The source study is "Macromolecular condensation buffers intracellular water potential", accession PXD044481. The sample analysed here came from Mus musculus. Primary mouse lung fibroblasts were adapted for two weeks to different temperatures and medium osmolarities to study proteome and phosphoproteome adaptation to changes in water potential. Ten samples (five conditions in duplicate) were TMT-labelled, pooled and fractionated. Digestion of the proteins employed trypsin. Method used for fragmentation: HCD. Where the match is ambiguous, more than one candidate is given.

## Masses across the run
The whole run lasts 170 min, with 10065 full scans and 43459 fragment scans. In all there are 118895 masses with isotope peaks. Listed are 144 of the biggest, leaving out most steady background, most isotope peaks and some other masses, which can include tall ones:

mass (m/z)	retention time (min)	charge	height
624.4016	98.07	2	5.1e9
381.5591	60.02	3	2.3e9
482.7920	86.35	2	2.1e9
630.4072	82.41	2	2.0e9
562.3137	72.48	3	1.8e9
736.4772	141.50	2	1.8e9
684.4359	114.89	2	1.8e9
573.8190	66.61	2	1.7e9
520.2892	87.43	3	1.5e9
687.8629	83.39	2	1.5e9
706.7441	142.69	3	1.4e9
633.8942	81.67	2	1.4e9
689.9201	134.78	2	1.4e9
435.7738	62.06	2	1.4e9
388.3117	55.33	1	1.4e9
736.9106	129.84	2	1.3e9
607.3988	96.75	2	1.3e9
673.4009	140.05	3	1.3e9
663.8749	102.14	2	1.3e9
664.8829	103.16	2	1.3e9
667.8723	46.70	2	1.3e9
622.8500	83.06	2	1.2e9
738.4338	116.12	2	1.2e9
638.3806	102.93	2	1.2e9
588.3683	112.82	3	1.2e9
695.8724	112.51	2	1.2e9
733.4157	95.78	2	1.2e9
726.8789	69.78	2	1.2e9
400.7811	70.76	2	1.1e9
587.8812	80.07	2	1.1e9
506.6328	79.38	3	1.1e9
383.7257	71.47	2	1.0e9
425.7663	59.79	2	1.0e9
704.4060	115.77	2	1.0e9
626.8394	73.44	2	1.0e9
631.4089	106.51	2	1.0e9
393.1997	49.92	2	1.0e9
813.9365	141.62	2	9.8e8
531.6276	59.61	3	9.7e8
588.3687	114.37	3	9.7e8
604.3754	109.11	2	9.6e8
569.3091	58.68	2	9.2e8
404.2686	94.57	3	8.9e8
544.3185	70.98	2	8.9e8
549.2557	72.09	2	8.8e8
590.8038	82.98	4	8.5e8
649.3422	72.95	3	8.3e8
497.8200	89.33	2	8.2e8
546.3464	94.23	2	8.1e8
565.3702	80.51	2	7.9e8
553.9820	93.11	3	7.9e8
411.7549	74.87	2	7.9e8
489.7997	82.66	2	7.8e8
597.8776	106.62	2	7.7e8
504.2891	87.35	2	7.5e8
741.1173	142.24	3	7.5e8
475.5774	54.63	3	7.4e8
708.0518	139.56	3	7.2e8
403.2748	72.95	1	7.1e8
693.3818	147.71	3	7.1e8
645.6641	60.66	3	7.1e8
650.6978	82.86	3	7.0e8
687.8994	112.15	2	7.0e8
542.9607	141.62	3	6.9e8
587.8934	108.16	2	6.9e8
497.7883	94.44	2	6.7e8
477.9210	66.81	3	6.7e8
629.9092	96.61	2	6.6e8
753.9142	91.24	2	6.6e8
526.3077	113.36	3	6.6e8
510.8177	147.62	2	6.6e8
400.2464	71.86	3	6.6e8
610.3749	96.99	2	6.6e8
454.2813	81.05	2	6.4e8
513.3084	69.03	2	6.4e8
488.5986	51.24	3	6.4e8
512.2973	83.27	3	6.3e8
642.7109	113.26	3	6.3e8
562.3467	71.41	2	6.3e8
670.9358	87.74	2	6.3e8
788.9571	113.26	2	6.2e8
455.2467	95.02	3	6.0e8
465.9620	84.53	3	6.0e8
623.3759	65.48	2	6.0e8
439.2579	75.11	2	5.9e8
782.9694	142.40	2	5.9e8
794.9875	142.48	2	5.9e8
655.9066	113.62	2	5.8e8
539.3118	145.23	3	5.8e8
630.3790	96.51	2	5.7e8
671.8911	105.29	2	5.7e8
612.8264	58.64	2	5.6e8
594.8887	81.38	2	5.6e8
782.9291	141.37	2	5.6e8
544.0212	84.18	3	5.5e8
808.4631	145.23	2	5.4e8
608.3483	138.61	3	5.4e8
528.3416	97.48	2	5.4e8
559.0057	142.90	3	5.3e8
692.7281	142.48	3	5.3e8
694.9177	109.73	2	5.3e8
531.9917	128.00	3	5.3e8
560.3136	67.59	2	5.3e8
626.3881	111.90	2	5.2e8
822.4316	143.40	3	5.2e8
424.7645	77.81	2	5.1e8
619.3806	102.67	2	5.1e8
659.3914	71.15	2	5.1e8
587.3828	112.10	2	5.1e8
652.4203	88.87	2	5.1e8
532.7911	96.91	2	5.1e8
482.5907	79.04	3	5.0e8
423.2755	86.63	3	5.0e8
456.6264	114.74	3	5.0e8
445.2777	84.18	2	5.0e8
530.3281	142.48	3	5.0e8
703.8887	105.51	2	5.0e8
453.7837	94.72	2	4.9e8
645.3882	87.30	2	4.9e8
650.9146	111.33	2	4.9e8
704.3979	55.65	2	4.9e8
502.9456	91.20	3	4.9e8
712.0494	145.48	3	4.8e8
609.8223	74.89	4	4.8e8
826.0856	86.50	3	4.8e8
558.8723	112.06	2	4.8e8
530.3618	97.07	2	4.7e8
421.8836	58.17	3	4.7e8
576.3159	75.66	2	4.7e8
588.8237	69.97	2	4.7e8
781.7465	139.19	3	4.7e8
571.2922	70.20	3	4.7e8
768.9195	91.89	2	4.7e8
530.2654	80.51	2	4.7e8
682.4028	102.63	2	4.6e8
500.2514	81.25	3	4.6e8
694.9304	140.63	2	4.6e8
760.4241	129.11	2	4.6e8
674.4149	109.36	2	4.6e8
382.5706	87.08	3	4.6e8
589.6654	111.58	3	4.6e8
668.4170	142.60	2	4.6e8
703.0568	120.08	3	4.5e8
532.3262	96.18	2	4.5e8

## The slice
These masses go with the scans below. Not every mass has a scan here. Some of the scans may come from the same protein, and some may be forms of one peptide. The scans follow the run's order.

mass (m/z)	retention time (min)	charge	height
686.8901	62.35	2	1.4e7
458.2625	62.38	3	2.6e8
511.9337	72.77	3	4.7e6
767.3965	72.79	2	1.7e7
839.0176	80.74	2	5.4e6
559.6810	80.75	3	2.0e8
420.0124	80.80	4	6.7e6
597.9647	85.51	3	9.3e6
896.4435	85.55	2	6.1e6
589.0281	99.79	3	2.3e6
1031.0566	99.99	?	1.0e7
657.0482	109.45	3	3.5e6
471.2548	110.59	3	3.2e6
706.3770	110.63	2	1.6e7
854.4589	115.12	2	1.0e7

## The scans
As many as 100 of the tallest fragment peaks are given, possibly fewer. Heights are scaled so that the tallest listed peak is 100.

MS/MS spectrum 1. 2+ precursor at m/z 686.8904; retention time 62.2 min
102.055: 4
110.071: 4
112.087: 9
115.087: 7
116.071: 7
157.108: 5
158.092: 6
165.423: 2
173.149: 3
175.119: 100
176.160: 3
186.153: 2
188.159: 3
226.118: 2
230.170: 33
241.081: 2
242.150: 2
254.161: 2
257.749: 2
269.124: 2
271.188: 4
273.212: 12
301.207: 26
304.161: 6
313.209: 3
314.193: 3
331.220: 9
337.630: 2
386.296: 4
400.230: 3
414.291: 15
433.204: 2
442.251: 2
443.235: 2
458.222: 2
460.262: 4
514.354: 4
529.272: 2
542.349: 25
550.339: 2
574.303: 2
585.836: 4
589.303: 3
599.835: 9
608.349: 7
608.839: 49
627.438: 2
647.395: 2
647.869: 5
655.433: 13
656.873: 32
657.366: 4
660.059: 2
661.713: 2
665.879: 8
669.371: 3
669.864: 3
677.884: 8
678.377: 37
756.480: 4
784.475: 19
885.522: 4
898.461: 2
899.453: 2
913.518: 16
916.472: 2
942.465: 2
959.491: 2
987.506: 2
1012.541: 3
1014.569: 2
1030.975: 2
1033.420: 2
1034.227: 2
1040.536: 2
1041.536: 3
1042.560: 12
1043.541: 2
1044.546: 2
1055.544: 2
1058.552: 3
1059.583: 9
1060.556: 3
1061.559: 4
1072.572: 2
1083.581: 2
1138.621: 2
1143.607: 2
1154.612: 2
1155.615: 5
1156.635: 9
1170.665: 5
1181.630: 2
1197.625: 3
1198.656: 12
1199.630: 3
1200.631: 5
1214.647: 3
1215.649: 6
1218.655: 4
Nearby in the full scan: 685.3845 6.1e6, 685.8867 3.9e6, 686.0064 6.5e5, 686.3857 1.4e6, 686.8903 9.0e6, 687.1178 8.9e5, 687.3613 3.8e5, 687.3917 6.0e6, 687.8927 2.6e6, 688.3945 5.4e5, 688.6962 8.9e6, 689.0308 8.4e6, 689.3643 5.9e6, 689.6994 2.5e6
Potential peptides:
1. (+229.16)-ALQLEEERR 99%
Source protein: Ezrin (Ezr, P26040)
Peak assignments:
- immonium E, 102.055
- immonium R-NH3, 112.087
- y1-H2O, 157.108
- y1-NH3, 158.092
- y1, 175.119
- whole tag, 230.170
- int LQ, 242.150
- a1, 273.212
- b1, 301.207
- y2-H2O, 313.209
- y2-NH3, 314.193
- y2, 331.220
- a2, 386.296
- b2, 414.291
- y3-H2O, 442.251
- y3-NH3, 443.235
- y3, 460.262
- a3, 514.354
- b3, 542.349
- y4, 589.303
- b8²⁺, 599.835
- a4, 627.438
- b4, 655.433
- parent-H2O²⁺, 677.884
- parent-NH3²⁺, 678.377
- a5, 756.480
- b5, 784.475
- a6, 885.522
- b6, 913.518
- y7-NH3, 942.465
- y7, 959.491
- a7, 1014.569
- b7, 1042.560
- y8-NH3, 1055.544
- y8, 1072.572
- a8, 1170.665
- b8-NH3, 1181.630
- b8, 1198.656

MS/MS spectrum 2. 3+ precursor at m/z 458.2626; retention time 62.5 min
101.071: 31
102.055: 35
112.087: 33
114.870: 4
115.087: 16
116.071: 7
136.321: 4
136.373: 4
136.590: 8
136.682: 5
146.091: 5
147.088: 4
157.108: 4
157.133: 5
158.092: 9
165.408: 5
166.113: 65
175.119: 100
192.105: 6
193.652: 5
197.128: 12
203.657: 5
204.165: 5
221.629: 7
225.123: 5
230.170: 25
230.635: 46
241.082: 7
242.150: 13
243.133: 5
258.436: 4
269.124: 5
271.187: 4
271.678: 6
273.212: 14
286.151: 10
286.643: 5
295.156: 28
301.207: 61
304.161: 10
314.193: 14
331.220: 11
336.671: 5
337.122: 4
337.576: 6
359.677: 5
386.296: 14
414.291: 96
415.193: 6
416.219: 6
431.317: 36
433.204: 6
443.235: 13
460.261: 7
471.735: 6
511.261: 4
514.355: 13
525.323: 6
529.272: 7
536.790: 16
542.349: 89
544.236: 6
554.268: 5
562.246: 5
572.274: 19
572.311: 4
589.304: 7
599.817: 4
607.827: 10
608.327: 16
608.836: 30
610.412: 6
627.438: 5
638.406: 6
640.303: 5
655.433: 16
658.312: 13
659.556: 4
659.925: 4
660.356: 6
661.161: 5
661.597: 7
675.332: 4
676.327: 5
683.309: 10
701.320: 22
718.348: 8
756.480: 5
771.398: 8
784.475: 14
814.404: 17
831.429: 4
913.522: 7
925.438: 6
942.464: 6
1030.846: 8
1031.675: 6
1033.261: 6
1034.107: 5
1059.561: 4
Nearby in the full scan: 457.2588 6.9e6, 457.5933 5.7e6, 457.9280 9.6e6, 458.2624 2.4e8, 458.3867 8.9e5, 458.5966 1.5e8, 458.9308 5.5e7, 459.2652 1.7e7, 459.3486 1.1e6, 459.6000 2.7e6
Same neutral mass as scan 1, at another charge and at about the same time. Recurring here: scan 1's b3, b4, b5, b6, y1, y2, y3 and y4.
Potential peptides:
1. (+229.16)-ALQLEEERR 99%
Source protein: Ezrin (Ezr, P26040)
Peak assignments:
- immonium Q, 101.071
- immonium E, 102.055
- immonium R-NH3, 112.087
- y1-H2O, 157.108
- y1-NH3, 158.092
- y2²⁺, 166.113
- y1, 175.119
- y3-H2O²⁺, 221.629
- int LE-H2O, 225.123
- whole tag, 230.170
- y3²⁺, 230.635
- int LQ, 242.150
- int LE, 243.133
- a1, 273.212
- y4-H2O²⁺, 286.151
- y4-NH3²⁺, 286.643
- y4²⁺, 295.156
- b1, 301.207
- y2-NH3, 314.193
- y2, 331.220
- y5²⁺, 359.677
- a2, 386.296
- b2, 414.291
- int EER, 415.193
- y6²⁺, 416.219
- y3-NH3, 443.235
- y3, 460.261
- y7-NH3²⁺, 471.735
- a3, 514.355
- b3-NH3, 525.323
- y8²⁺, 536.790
- b3, 542.349
- int EEER, 544.236
- y4-NH3, 572.274
- y4, 589.304
- a4, 627.438
- b4-NH3, 638.406
- b4, 655.433
- y5-NH3, 701.320
- y5, 718.348
- a5, 756.480
- b5, 784.475
- y6-NH3, 814.404
- y6, 831.429
- b6, 913.522
- y7-NH3, 942.464

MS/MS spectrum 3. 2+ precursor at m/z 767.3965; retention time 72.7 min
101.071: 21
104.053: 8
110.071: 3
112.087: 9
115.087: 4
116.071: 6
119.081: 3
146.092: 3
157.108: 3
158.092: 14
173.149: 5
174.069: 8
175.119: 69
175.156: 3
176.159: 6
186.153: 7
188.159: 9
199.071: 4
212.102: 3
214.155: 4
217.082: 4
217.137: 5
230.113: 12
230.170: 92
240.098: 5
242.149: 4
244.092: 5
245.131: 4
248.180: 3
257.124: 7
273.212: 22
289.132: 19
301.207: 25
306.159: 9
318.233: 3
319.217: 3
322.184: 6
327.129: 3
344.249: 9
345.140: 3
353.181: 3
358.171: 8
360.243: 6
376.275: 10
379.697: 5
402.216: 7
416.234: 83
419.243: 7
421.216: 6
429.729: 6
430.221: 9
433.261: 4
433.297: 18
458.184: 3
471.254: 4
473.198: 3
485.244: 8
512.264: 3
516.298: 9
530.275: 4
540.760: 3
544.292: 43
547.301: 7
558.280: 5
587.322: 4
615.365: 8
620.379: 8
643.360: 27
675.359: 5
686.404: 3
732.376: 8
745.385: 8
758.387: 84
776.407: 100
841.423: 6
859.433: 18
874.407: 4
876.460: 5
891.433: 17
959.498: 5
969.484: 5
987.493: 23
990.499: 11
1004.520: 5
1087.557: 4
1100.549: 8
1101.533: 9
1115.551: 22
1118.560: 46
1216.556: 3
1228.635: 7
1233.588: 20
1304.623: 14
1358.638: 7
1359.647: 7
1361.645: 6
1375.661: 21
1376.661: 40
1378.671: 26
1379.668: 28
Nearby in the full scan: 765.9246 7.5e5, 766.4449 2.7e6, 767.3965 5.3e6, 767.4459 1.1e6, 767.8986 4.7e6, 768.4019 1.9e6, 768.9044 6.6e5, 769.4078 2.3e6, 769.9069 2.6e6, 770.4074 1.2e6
Potential peptides:
1. (+229.16)-ADQVDTQQLMR 99%
Source protein: EH domain-containing protein 4 (Ehd4, Q9EQP2)
Peak assignments:
- immonium Q, 101.071
- immonium M, 104.053
- immonium R-NH3, 112.087
- y1-H2O, 157.108
- y1-NH3, 158.092
- y1, 175.119
- int DT-H2O, 199.071
- int TQ-H2O, 212.102
- int QL-CO, 214.155
- int DT, 217.082
- int LM-CO, 217.137
- int TQ, 230.113
- whole tag, 230.170
- int QL, 242.149
- int DQ, 244.092
- int LM, 245.131
- int QQ, 257.124
- a1, 273.212
- y2-NH3, 289.132
- b1, 301.207
- y2, 306.159
- int DTQ-H2O, 327.129
- int DTQ, 345.140
- int TQQ, 358.171
- y3-NH3, 402.216
- b2, 416.234
- y3, 419.243
- int TQQL, 471.254
- int DTQQ, 473.198
- a3, 516.298
- y4-NH3, 530.275
- b3, 544.292
- y4, 547.301
- a4, 615.365
- b4, 643.360
- y5, 675.359
- b5, 758.387
- y6, 776.407
- b6-H2O, 841.423
- b6, 859.433
- y7-NH3, 874.407
- y7, 891.433
- a7, 959.498
- b7-H2O, 969.484
- b7, 987.493
- y8, 990.499
- a8, 1087.557
- y9-H2O, 1100.549
- y9-NH3, 1101.533
- b8, 1115.551
- y9, 1118.560
- y10-NH3, 1216.556
- b9, 1228.635
- y10, 1233.588

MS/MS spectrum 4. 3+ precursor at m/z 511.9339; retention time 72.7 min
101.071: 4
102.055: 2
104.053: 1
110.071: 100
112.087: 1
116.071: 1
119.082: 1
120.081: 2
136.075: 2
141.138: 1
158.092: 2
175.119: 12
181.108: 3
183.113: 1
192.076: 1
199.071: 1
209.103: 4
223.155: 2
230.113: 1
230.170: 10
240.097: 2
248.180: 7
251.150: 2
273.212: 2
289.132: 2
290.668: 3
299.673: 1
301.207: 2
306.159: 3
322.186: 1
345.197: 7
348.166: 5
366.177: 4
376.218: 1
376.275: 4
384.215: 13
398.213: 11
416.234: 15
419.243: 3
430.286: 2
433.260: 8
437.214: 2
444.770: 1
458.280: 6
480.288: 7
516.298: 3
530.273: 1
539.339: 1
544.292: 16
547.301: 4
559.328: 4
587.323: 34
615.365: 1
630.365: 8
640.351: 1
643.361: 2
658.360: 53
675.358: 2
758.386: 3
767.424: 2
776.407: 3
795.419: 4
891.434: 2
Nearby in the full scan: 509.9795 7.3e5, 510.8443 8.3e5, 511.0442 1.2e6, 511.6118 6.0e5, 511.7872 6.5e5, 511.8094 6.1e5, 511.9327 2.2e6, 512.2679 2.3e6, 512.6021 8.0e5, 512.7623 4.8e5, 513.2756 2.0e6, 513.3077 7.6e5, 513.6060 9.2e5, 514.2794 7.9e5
Same neutral mass as scan 3, in a different charge state and at about the same time. Recurring here: scan 3's b5, y1, y2, y3, y4, y5, y6 and y7.
Potential peptides:
1. (+229.16)-ADQVDTQQLMR 99%
Source protein: EH domain-containing protein 4 (Ehd4, Q9EQP2)
Peak assignments:
- immonium Q, 101.071
- immonium M, 104.053
- immonium R-NH3, 112.087
- y1-NH3, 158.092
- y1, 175.119
- whole tag, 230.170
- a1, 273.212
- y2-NH3, 289.132
- b1, 301.207
- y2, 306.159
- b2, 416.234
- y3, 419.243
- y7-H2O²⁺, 437.214
- a3, 516.298
- y4-NH3, 530.273
- b3, 544.292
- y4, 547.301
- a4, 615.365
- b4, 643.361
- y5, 675.358
- b5, 758.386
- y6, 776.407
- y7, 891.434

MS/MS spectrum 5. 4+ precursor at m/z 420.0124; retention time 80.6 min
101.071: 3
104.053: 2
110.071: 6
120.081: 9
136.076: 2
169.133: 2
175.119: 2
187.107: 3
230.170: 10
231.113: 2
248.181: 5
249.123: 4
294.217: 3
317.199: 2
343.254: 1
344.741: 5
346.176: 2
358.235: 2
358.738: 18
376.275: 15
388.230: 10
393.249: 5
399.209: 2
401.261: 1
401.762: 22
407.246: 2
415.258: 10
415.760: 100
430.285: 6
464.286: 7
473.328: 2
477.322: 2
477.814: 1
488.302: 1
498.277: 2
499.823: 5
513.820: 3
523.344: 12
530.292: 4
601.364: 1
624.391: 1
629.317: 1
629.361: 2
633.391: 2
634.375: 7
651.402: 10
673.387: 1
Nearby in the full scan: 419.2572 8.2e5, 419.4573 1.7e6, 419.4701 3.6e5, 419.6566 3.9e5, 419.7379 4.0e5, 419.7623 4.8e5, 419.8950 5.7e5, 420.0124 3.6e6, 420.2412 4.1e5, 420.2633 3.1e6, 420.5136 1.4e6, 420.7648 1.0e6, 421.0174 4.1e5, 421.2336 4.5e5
Potential peptides:
1. (+229.16)-K(+229.16)ENPVQFK(+229.16) 99%
Source protein: Ezrin (Ezr, P26040)
Peak assignments:
- immonium Q, 101.071
- immonium F, 120.081
- whole tag, 230.170
- b1²⁺, 294.217
- b2²⁺, 358.738
- y1, 376.275
- b3-NH3²⁺, 407.246
- b3²⁺, 415.760
- b4²⁺, 464.286
- b5²⁺, 513.820
- y2, 523.344
- y3-H2O, 633.391
- y3-NH3, 634.375
- y3, 651.402

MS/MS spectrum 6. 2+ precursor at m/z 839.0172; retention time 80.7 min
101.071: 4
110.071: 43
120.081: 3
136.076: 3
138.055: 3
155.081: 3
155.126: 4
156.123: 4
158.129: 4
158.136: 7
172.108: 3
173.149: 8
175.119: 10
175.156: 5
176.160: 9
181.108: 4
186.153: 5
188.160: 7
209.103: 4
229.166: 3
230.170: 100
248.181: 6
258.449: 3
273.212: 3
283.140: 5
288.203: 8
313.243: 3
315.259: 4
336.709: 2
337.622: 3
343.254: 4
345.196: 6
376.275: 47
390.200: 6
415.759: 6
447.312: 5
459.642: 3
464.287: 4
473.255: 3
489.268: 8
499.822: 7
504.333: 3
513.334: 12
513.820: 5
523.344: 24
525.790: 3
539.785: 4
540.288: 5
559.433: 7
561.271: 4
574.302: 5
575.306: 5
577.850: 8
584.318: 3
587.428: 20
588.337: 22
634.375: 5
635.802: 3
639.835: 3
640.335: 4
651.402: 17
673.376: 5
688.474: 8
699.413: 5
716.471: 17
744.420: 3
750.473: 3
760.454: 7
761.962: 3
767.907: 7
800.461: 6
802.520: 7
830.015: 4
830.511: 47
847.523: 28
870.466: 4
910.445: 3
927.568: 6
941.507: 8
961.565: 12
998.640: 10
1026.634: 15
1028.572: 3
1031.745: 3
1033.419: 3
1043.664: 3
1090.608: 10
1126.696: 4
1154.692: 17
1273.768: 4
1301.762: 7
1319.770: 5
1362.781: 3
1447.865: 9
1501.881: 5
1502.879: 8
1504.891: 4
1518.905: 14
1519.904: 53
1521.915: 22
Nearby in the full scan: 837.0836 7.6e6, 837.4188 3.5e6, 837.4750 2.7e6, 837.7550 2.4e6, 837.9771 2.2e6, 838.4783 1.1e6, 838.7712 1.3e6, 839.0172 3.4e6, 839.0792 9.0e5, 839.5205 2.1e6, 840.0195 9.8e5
Same neutral mass as scan 5, in a different charge state and at about the same time. Recurring here: that scan's b4²⁺, b5²⁺, y1, y2 and y3.
Potential peptides:
1. (+229.16)-K(+229.16)ENPVQFK(+229.16) 99%
Source protein: Ezrin (Ezr, P26040)
Peak assignments:
- immonium Q, 101.071
- immonium F, 120.081
- whole tag, 230.170
- y1, 376.275
- b4²⁺, 464.287
- b5²⁺, 513.820
- y2, 523.344
- a1, 559.433
- b6²⁺, 577.850
- b1, 587.428
- y3-NH3, 634.375
- y3, 651.402
- a2, 688.474
- b2, 716.471
- y4, 750.473
- a3, 802.520
- parent-H2O²⁺, 830.015
- b3, 830.511
- y5, 847.523
- b4, 927.568
- y6, 961.565
- a5, 998.640
- b5, 1026.634
- y7, 1090.608
- a6, 1126.696
- b6, 1154.692
- a7, 1273.768
- b7, 1301.762

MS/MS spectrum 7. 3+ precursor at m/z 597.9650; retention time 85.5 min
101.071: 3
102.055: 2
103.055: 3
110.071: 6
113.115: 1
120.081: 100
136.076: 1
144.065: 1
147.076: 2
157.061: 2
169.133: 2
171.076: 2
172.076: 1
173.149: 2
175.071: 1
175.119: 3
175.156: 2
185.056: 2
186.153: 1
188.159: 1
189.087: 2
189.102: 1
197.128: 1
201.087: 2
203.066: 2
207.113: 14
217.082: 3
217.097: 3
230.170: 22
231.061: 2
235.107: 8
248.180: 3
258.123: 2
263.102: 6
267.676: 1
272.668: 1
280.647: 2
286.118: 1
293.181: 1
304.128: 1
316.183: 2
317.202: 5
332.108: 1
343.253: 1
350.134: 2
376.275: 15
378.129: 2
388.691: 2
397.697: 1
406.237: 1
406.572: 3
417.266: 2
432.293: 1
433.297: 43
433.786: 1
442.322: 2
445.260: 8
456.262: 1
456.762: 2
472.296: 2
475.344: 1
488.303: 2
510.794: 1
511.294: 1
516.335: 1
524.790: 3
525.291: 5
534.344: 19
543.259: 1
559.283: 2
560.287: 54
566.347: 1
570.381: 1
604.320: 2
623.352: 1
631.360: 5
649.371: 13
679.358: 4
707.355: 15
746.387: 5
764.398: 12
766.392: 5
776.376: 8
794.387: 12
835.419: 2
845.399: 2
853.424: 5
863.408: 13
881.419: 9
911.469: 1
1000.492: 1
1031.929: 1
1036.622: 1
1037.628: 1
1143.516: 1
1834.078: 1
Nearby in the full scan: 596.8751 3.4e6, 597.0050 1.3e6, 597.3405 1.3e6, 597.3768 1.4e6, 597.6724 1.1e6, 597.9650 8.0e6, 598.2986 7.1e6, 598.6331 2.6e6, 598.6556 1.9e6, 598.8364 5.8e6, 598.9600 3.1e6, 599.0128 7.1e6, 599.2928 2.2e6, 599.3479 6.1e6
Potential peptides:
1. (+229.16)-SQDFSSFDDTGK(+229.16) 99%
Source protein: Protein NEDD1 (Nedd1, P33215)
Peak assignments:
- immonium Q, 101.071
- immonium F, 120.081
- int SS-CO, 147.076
- int SS-H2O, 157.061
- int SS, 175.071
- int DT-CO, 189.087
- int DD-CO, 203.066
- int FS-CO, 207.113
- int DT, 217.082
- int FS-H2O, 217.097
- whole tag, 230.170
- int DD, 231.061
- int FS, 235.107
- int DF, 263.102
- y3²⁺, 267.676
- y4-H2O²⁺, 316.183
- b1, 317.202
- int DDT, 332.108
- int DFS, 350.134
- y1, 376.275
- int FDD, 378.129
- a2, 417.266
- y2, 433.297
- b2, 445.260
- y3-H2O, 516.335
- y3, 534.344
- b3, 560.287
- y4-H2O, 631.360
- y4, 649.371
- a4, 679.358
- b4, 707.355
- y5-H2O, 746.387
- y5, 764.398
- a5, 766.392
- b5-H2O, 776.376
- b5, 794.387
- a6, 853.424
- b6-H2O, 863.408
- b6, 881.419
- y6, 911.469
- b8, 1143.516

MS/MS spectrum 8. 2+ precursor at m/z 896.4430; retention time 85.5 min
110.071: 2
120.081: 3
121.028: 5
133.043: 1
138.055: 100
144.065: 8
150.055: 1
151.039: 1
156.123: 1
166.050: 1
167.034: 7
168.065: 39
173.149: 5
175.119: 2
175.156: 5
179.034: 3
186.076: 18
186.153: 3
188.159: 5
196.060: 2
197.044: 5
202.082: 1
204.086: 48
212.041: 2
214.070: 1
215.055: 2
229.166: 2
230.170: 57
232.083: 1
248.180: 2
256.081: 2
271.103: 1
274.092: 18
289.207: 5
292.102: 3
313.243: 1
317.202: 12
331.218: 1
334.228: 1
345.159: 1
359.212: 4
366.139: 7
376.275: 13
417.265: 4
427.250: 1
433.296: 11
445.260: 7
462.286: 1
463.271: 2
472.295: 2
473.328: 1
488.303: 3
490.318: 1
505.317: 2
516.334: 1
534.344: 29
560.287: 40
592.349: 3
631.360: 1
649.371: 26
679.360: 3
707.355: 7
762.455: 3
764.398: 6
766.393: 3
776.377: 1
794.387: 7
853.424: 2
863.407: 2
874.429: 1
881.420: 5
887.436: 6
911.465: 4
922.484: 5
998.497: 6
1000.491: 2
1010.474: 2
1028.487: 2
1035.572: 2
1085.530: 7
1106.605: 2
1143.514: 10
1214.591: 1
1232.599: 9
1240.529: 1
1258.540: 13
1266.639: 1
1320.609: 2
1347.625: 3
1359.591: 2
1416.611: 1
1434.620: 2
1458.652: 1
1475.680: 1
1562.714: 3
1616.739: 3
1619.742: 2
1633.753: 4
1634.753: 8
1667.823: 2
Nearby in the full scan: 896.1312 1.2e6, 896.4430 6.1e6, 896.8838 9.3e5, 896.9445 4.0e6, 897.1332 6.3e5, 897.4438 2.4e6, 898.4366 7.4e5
Same neutral mass as scan 7, at another charge and at about the same time. Shared peaks include scan 7's b6, b8, y1, y2, y3, y4, y5 and y6.
Potential peptides:
1. (+229.16)-SQDFSSFDDTGK(+229.16) 99%
Source protein: Protein NEDD1 (Nedd1, P33215)
Peak assignments:
- immonium F, 120.081
- whole tag, 230.170
- a1, 289.207
- b1, 317.202
- y1, 376.275
- a2, 417.265
- b2-H2O, 427.250
- y2, 433.296
- b2, 445.260
- y3-H2O, 516.334
- y3, 534.344
- b3, 560.287
- y4-H2O, 631.360
- y4, 649.371
- a4, 679.360
- b4, 707.355
- y5, 764.398
- a5, 766.393
- b5-H2O, 776.377
- b5, 794.387
- a6, 853.424
- b6-H2O, 863.407
- b6, 881.420
- parent-H2O²⁺, 887.436
- y6, 911.465
- y7, 998.497
- a7, 1000.491
- b7-H2O, 1010.474
- b7, 1028.487
- y8, 1085.530
- b8, 1143.514
- y9-H2O, 1214.591
- y9, 1232.599
- b9-H2O, 1240.529
- b9, 1258.540
- y10, 1347.625
- b10, 1359.591
- b11, 1416.611
- y11-NH3, 1458.652
- y11, 1475.680

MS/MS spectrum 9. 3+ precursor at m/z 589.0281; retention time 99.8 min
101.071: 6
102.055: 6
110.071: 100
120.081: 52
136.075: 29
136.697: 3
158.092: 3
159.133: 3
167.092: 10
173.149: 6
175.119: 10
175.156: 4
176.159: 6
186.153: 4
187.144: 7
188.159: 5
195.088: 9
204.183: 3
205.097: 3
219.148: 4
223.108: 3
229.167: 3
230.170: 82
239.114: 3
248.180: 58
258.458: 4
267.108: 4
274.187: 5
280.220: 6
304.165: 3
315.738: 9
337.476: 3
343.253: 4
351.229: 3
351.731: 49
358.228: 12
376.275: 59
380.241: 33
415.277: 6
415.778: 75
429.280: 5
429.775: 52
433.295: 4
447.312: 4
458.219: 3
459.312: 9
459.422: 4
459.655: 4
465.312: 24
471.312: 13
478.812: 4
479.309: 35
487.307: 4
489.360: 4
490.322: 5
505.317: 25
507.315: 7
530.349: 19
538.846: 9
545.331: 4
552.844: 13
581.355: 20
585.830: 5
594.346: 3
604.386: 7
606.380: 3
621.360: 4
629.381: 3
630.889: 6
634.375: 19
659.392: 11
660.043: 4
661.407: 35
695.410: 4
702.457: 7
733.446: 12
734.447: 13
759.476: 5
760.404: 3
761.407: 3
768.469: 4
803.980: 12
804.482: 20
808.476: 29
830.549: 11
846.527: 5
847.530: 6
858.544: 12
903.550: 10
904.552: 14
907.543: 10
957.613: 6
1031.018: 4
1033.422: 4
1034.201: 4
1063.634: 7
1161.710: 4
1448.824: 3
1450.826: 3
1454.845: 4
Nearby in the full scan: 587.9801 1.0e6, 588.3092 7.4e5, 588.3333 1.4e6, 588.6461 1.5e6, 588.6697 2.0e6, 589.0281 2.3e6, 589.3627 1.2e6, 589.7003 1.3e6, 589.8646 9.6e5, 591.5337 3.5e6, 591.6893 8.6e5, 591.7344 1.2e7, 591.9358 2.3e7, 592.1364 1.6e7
Potential peptides:
1. (+229.16)-K(+229.16)DGVVFGVEK(+229.16) 90%
Source protein: Proteasome subunit alpha type-3 (Psma3, O70435)
Peak assignments:
- immonium E, 102.055
- immonium F, 120.081
- whole tag, 230.170
- int VFG, 304.165
- b2²⁺, 351.731
- y1, 376.275
- b3²⁺, 380.241
- b4²⁺, 429.775
- b5²⁺, 479.309
- y2-H2O, 487.307
- y2, 505.317
- b6²⁺, 552.844
- b7²⁺, 581.355
- y3, 604.386
- b8²⁺, 630.889
- y4, 661.407
- b9²⁺, 695.410
- b2, 702.457
- b3, 759.476
- y5, 808.476
- a4, 830.549
- b4, 858.544
- y6, 907.543
- b5, 957.613
- y8, 1063.634
- b7, 1161.710

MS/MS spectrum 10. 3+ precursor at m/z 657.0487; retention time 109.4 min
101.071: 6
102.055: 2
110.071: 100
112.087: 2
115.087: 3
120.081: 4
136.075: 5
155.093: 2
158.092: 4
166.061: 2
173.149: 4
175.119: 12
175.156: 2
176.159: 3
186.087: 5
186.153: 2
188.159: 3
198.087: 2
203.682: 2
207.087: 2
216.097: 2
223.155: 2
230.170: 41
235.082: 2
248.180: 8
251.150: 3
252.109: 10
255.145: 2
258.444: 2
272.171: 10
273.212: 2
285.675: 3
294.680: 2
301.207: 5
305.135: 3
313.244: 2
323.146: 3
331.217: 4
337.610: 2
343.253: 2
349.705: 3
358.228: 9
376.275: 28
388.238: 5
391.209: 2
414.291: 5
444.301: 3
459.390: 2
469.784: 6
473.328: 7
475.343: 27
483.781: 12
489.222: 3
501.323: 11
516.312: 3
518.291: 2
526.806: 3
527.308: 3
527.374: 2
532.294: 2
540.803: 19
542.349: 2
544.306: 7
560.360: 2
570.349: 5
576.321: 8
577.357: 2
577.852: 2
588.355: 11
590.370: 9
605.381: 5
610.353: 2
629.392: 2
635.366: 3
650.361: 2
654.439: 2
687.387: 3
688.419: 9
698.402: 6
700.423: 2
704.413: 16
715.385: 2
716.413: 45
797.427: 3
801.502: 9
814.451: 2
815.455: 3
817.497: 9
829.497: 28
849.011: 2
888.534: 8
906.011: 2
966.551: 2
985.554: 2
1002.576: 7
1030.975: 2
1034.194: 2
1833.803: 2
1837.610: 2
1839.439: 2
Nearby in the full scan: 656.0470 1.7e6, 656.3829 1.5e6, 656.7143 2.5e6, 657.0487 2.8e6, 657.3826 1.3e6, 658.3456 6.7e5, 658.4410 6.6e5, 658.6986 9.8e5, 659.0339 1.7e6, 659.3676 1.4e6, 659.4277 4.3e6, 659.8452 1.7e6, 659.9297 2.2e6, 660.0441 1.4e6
Potential peptides: no confident match

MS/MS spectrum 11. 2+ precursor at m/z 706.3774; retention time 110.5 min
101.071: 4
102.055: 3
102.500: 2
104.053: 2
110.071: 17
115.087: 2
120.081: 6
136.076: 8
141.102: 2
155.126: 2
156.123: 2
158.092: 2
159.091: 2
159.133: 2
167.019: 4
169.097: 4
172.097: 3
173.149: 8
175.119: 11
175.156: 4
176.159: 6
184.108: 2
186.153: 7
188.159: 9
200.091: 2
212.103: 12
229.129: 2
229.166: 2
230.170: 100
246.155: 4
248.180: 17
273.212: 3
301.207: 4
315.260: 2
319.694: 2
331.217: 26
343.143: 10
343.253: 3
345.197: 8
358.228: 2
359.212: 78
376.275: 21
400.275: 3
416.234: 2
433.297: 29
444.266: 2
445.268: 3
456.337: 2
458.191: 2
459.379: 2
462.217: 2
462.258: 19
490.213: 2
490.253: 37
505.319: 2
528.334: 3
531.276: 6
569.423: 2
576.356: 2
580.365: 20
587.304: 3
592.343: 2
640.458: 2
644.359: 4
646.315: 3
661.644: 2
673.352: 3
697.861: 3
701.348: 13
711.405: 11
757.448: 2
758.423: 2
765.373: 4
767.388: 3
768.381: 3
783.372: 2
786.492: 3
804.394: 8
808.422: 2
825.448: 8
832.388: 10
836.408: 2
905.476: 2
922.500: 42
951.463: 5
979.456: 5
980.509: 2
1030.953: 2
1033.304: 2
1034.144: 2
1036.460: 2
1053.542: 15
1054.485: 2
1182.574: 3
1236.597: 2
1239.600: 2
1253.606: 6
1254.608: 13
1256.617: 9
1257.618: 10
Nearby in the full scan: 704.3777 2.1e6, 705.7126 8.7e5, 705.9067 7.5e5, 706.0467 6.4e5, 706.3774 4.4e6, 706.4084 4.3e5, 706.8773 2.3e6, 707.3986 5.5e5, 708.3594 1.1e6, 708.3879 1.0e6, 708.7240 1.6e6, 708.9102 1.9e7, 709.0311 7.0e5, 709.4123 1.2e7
Potential peptides:
1. (+229.16)-EMPNMFGK(+229.16) 99%
Source protein: EH domain-containing protein 4 (Ehd4, Q9EQP2)
Peak assignments:
- immonium E, 102.055
- immonium M, 104.053
- immonium F, 120.081
- int PN-CO, 184.108
- int PN, 212.103
- whole tag, 230.170
- a1, 331.217
- int MPN, 343.143
- b1, 359.212
- y1, 376.275
- y2, 433.297
- a2, 462.258
- int PNMF, 490.213
- b2, 490.253
- y3, 580.365
- b3, 587.304
- a4, 673.352
- parent-NH3²⁺, 697.861
- b4, 701.348
- y4, 711.405
- a5, 804.394
- y5-NH3, 808.422
- y5, 825.448
- b5, 832.388
- y6-NH3, 905.476
- y6, 922.500
- a6, 951.463
- b6, 979.456
- y7, 1053.542

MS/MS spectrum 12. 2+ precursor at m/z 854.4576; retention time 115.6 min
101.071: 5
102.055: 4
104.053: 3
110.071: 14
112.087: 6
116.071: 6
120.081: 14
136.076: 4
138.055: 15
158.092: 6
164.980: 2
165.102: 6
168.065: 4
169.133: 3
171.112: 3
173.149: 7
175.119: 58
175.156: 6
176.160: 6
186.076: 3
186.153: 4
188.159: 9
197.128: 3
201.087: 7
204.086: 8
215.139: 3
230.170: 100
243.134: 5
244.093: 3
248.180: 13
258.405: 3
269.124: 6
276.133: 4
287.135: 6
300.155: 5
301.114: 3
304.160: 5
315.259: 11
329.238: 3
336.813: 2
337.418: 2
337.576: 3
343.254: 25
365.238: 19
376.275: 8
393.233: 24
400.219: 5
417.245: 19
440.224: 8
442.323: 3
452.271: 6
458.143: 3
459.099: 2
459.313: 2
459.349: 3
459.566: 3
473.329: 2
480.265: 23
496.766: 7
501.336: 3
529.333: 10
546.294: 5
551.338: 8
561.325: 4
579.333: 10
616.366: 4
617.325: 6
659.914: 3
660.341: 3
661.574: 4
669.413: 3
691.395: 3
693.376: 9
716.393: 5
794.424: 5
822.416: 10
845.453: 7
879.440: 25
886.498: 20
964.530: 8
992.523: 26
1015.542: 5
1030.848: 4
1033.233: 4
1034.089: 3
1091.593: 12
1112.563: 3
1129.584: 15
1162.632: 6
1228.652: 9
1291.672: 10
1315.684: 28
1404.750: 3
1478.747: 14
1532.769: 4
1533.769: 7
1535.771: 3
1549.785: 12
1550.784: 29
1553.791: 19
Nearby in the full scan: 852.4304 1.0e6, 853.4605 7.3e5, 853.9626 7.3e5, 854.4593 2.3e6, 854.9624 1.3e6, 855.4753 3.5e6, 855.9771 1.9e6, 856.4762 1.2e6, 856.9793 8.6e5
Potential peptides:
1. (+229.16)-YSVNEGLVAEIER 99%
Source protein: Protein NEDD1 (Nedd1, P33215)
Peak assignments:
- immonium E, 102.055
- immonium R-NH3, 112.087
- immonium Y, 136.076
- y1-NH3, 158.092
- int GL, 171.112
- y1, 175.119
- int AE, 201.087
- int EI-CO, 215.139
- whole tag, 230.170
- int EI, 243.134
- int NE, 244.093
- y2-NH3, 287.135
- int EGL, 300.155
- int NEG, 301.114
- y2, 304.160
- a1, 365.238
- b1, 393.233
- y3-NH3, 400.219
- y3, 417.245
- a2, 452.271
- b2, 480.265
- a3, 551.338
- b3-H2O, 561.325
- b3, 579.333
- y5, 617.325
- b4, 693.376
- y6, 716.393
- a5, 794.424
- b5, 822.416
- parent-H2O²⁺, 845.453
- b6, 879.440
- y8, 886.498
- a7, 964.530
- b7, 992.523
- y9, 1015.542
- b8, 1091.593
- y10-NH3, 1112.563
- y10, 1129.584
- b9, 1162.632
- y11, 1228.652
- b10, 1291.672
- y12, 1315.684
- b11, 1404.750

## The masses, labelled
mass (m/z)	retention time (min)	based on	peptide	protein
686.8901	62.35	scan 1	(+229.16)-ALQLEEERR	Ezr
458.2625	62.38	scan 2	(+229.16)-ALQLEEERR	Ezr
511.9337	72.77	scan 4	(+229.16)-ADQVDTQQLMR	Ehd4
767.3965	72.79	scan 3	(+229.16)-ADQVDTQQLMR	Ehd4
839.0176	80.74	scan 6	(+229.16)-K(+229.16)ENPVQFK(+229.16)	Ezr
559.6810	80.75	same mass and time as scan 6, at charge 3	(+229.16)-K(+229.16)ENPVQFK(+229.16)	Ezr
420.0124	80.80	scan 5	(+229.16)-K(+229.16)ENPVQFK(+229.16)	Ezr
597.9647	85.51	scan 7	(+229.16)-SQDFSSFDDTGK(+229.16)	Nedd1
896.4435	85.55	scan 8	(+229.16)-SQDFSSFDDTGK(+229.16)	Nedd1
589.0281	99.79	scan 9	(+229.16)-K(+229.16)DGVVFGVEK(+229.16)	Psma3
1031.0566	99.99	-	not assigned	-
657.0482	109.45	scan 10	not assigned	-
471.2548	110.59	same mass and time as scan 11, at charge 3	(+229.16)-EMPNMFGK(+229.16)	Ehd4
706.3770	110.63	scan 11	(+229.16)-EMPNMFGK(+229.16)	Ehd4
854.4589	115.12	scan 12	(+229.16)-YSVNEGLVAEIER	Nedd1

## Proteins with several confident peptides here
- Scans 1, 2, 5 and 6: 2 peptides of Ezrin (Ezr, P26040). These scans cover residues 72-79 and 372-380 of its 586 residues.
- Scans 3, 4 and 11: 2 peptides of EH domain-containing protein 4 (Ehd4, Q9EQP2). These scans cover residues 224-234 and 320-327 of its 541 residues.
- Scans 7, 8 and 12: 2 peptides of Protein NEDD1 (Nedd1, P33215). These scans cover residues 392-403 and 636-648 of its 660 residues.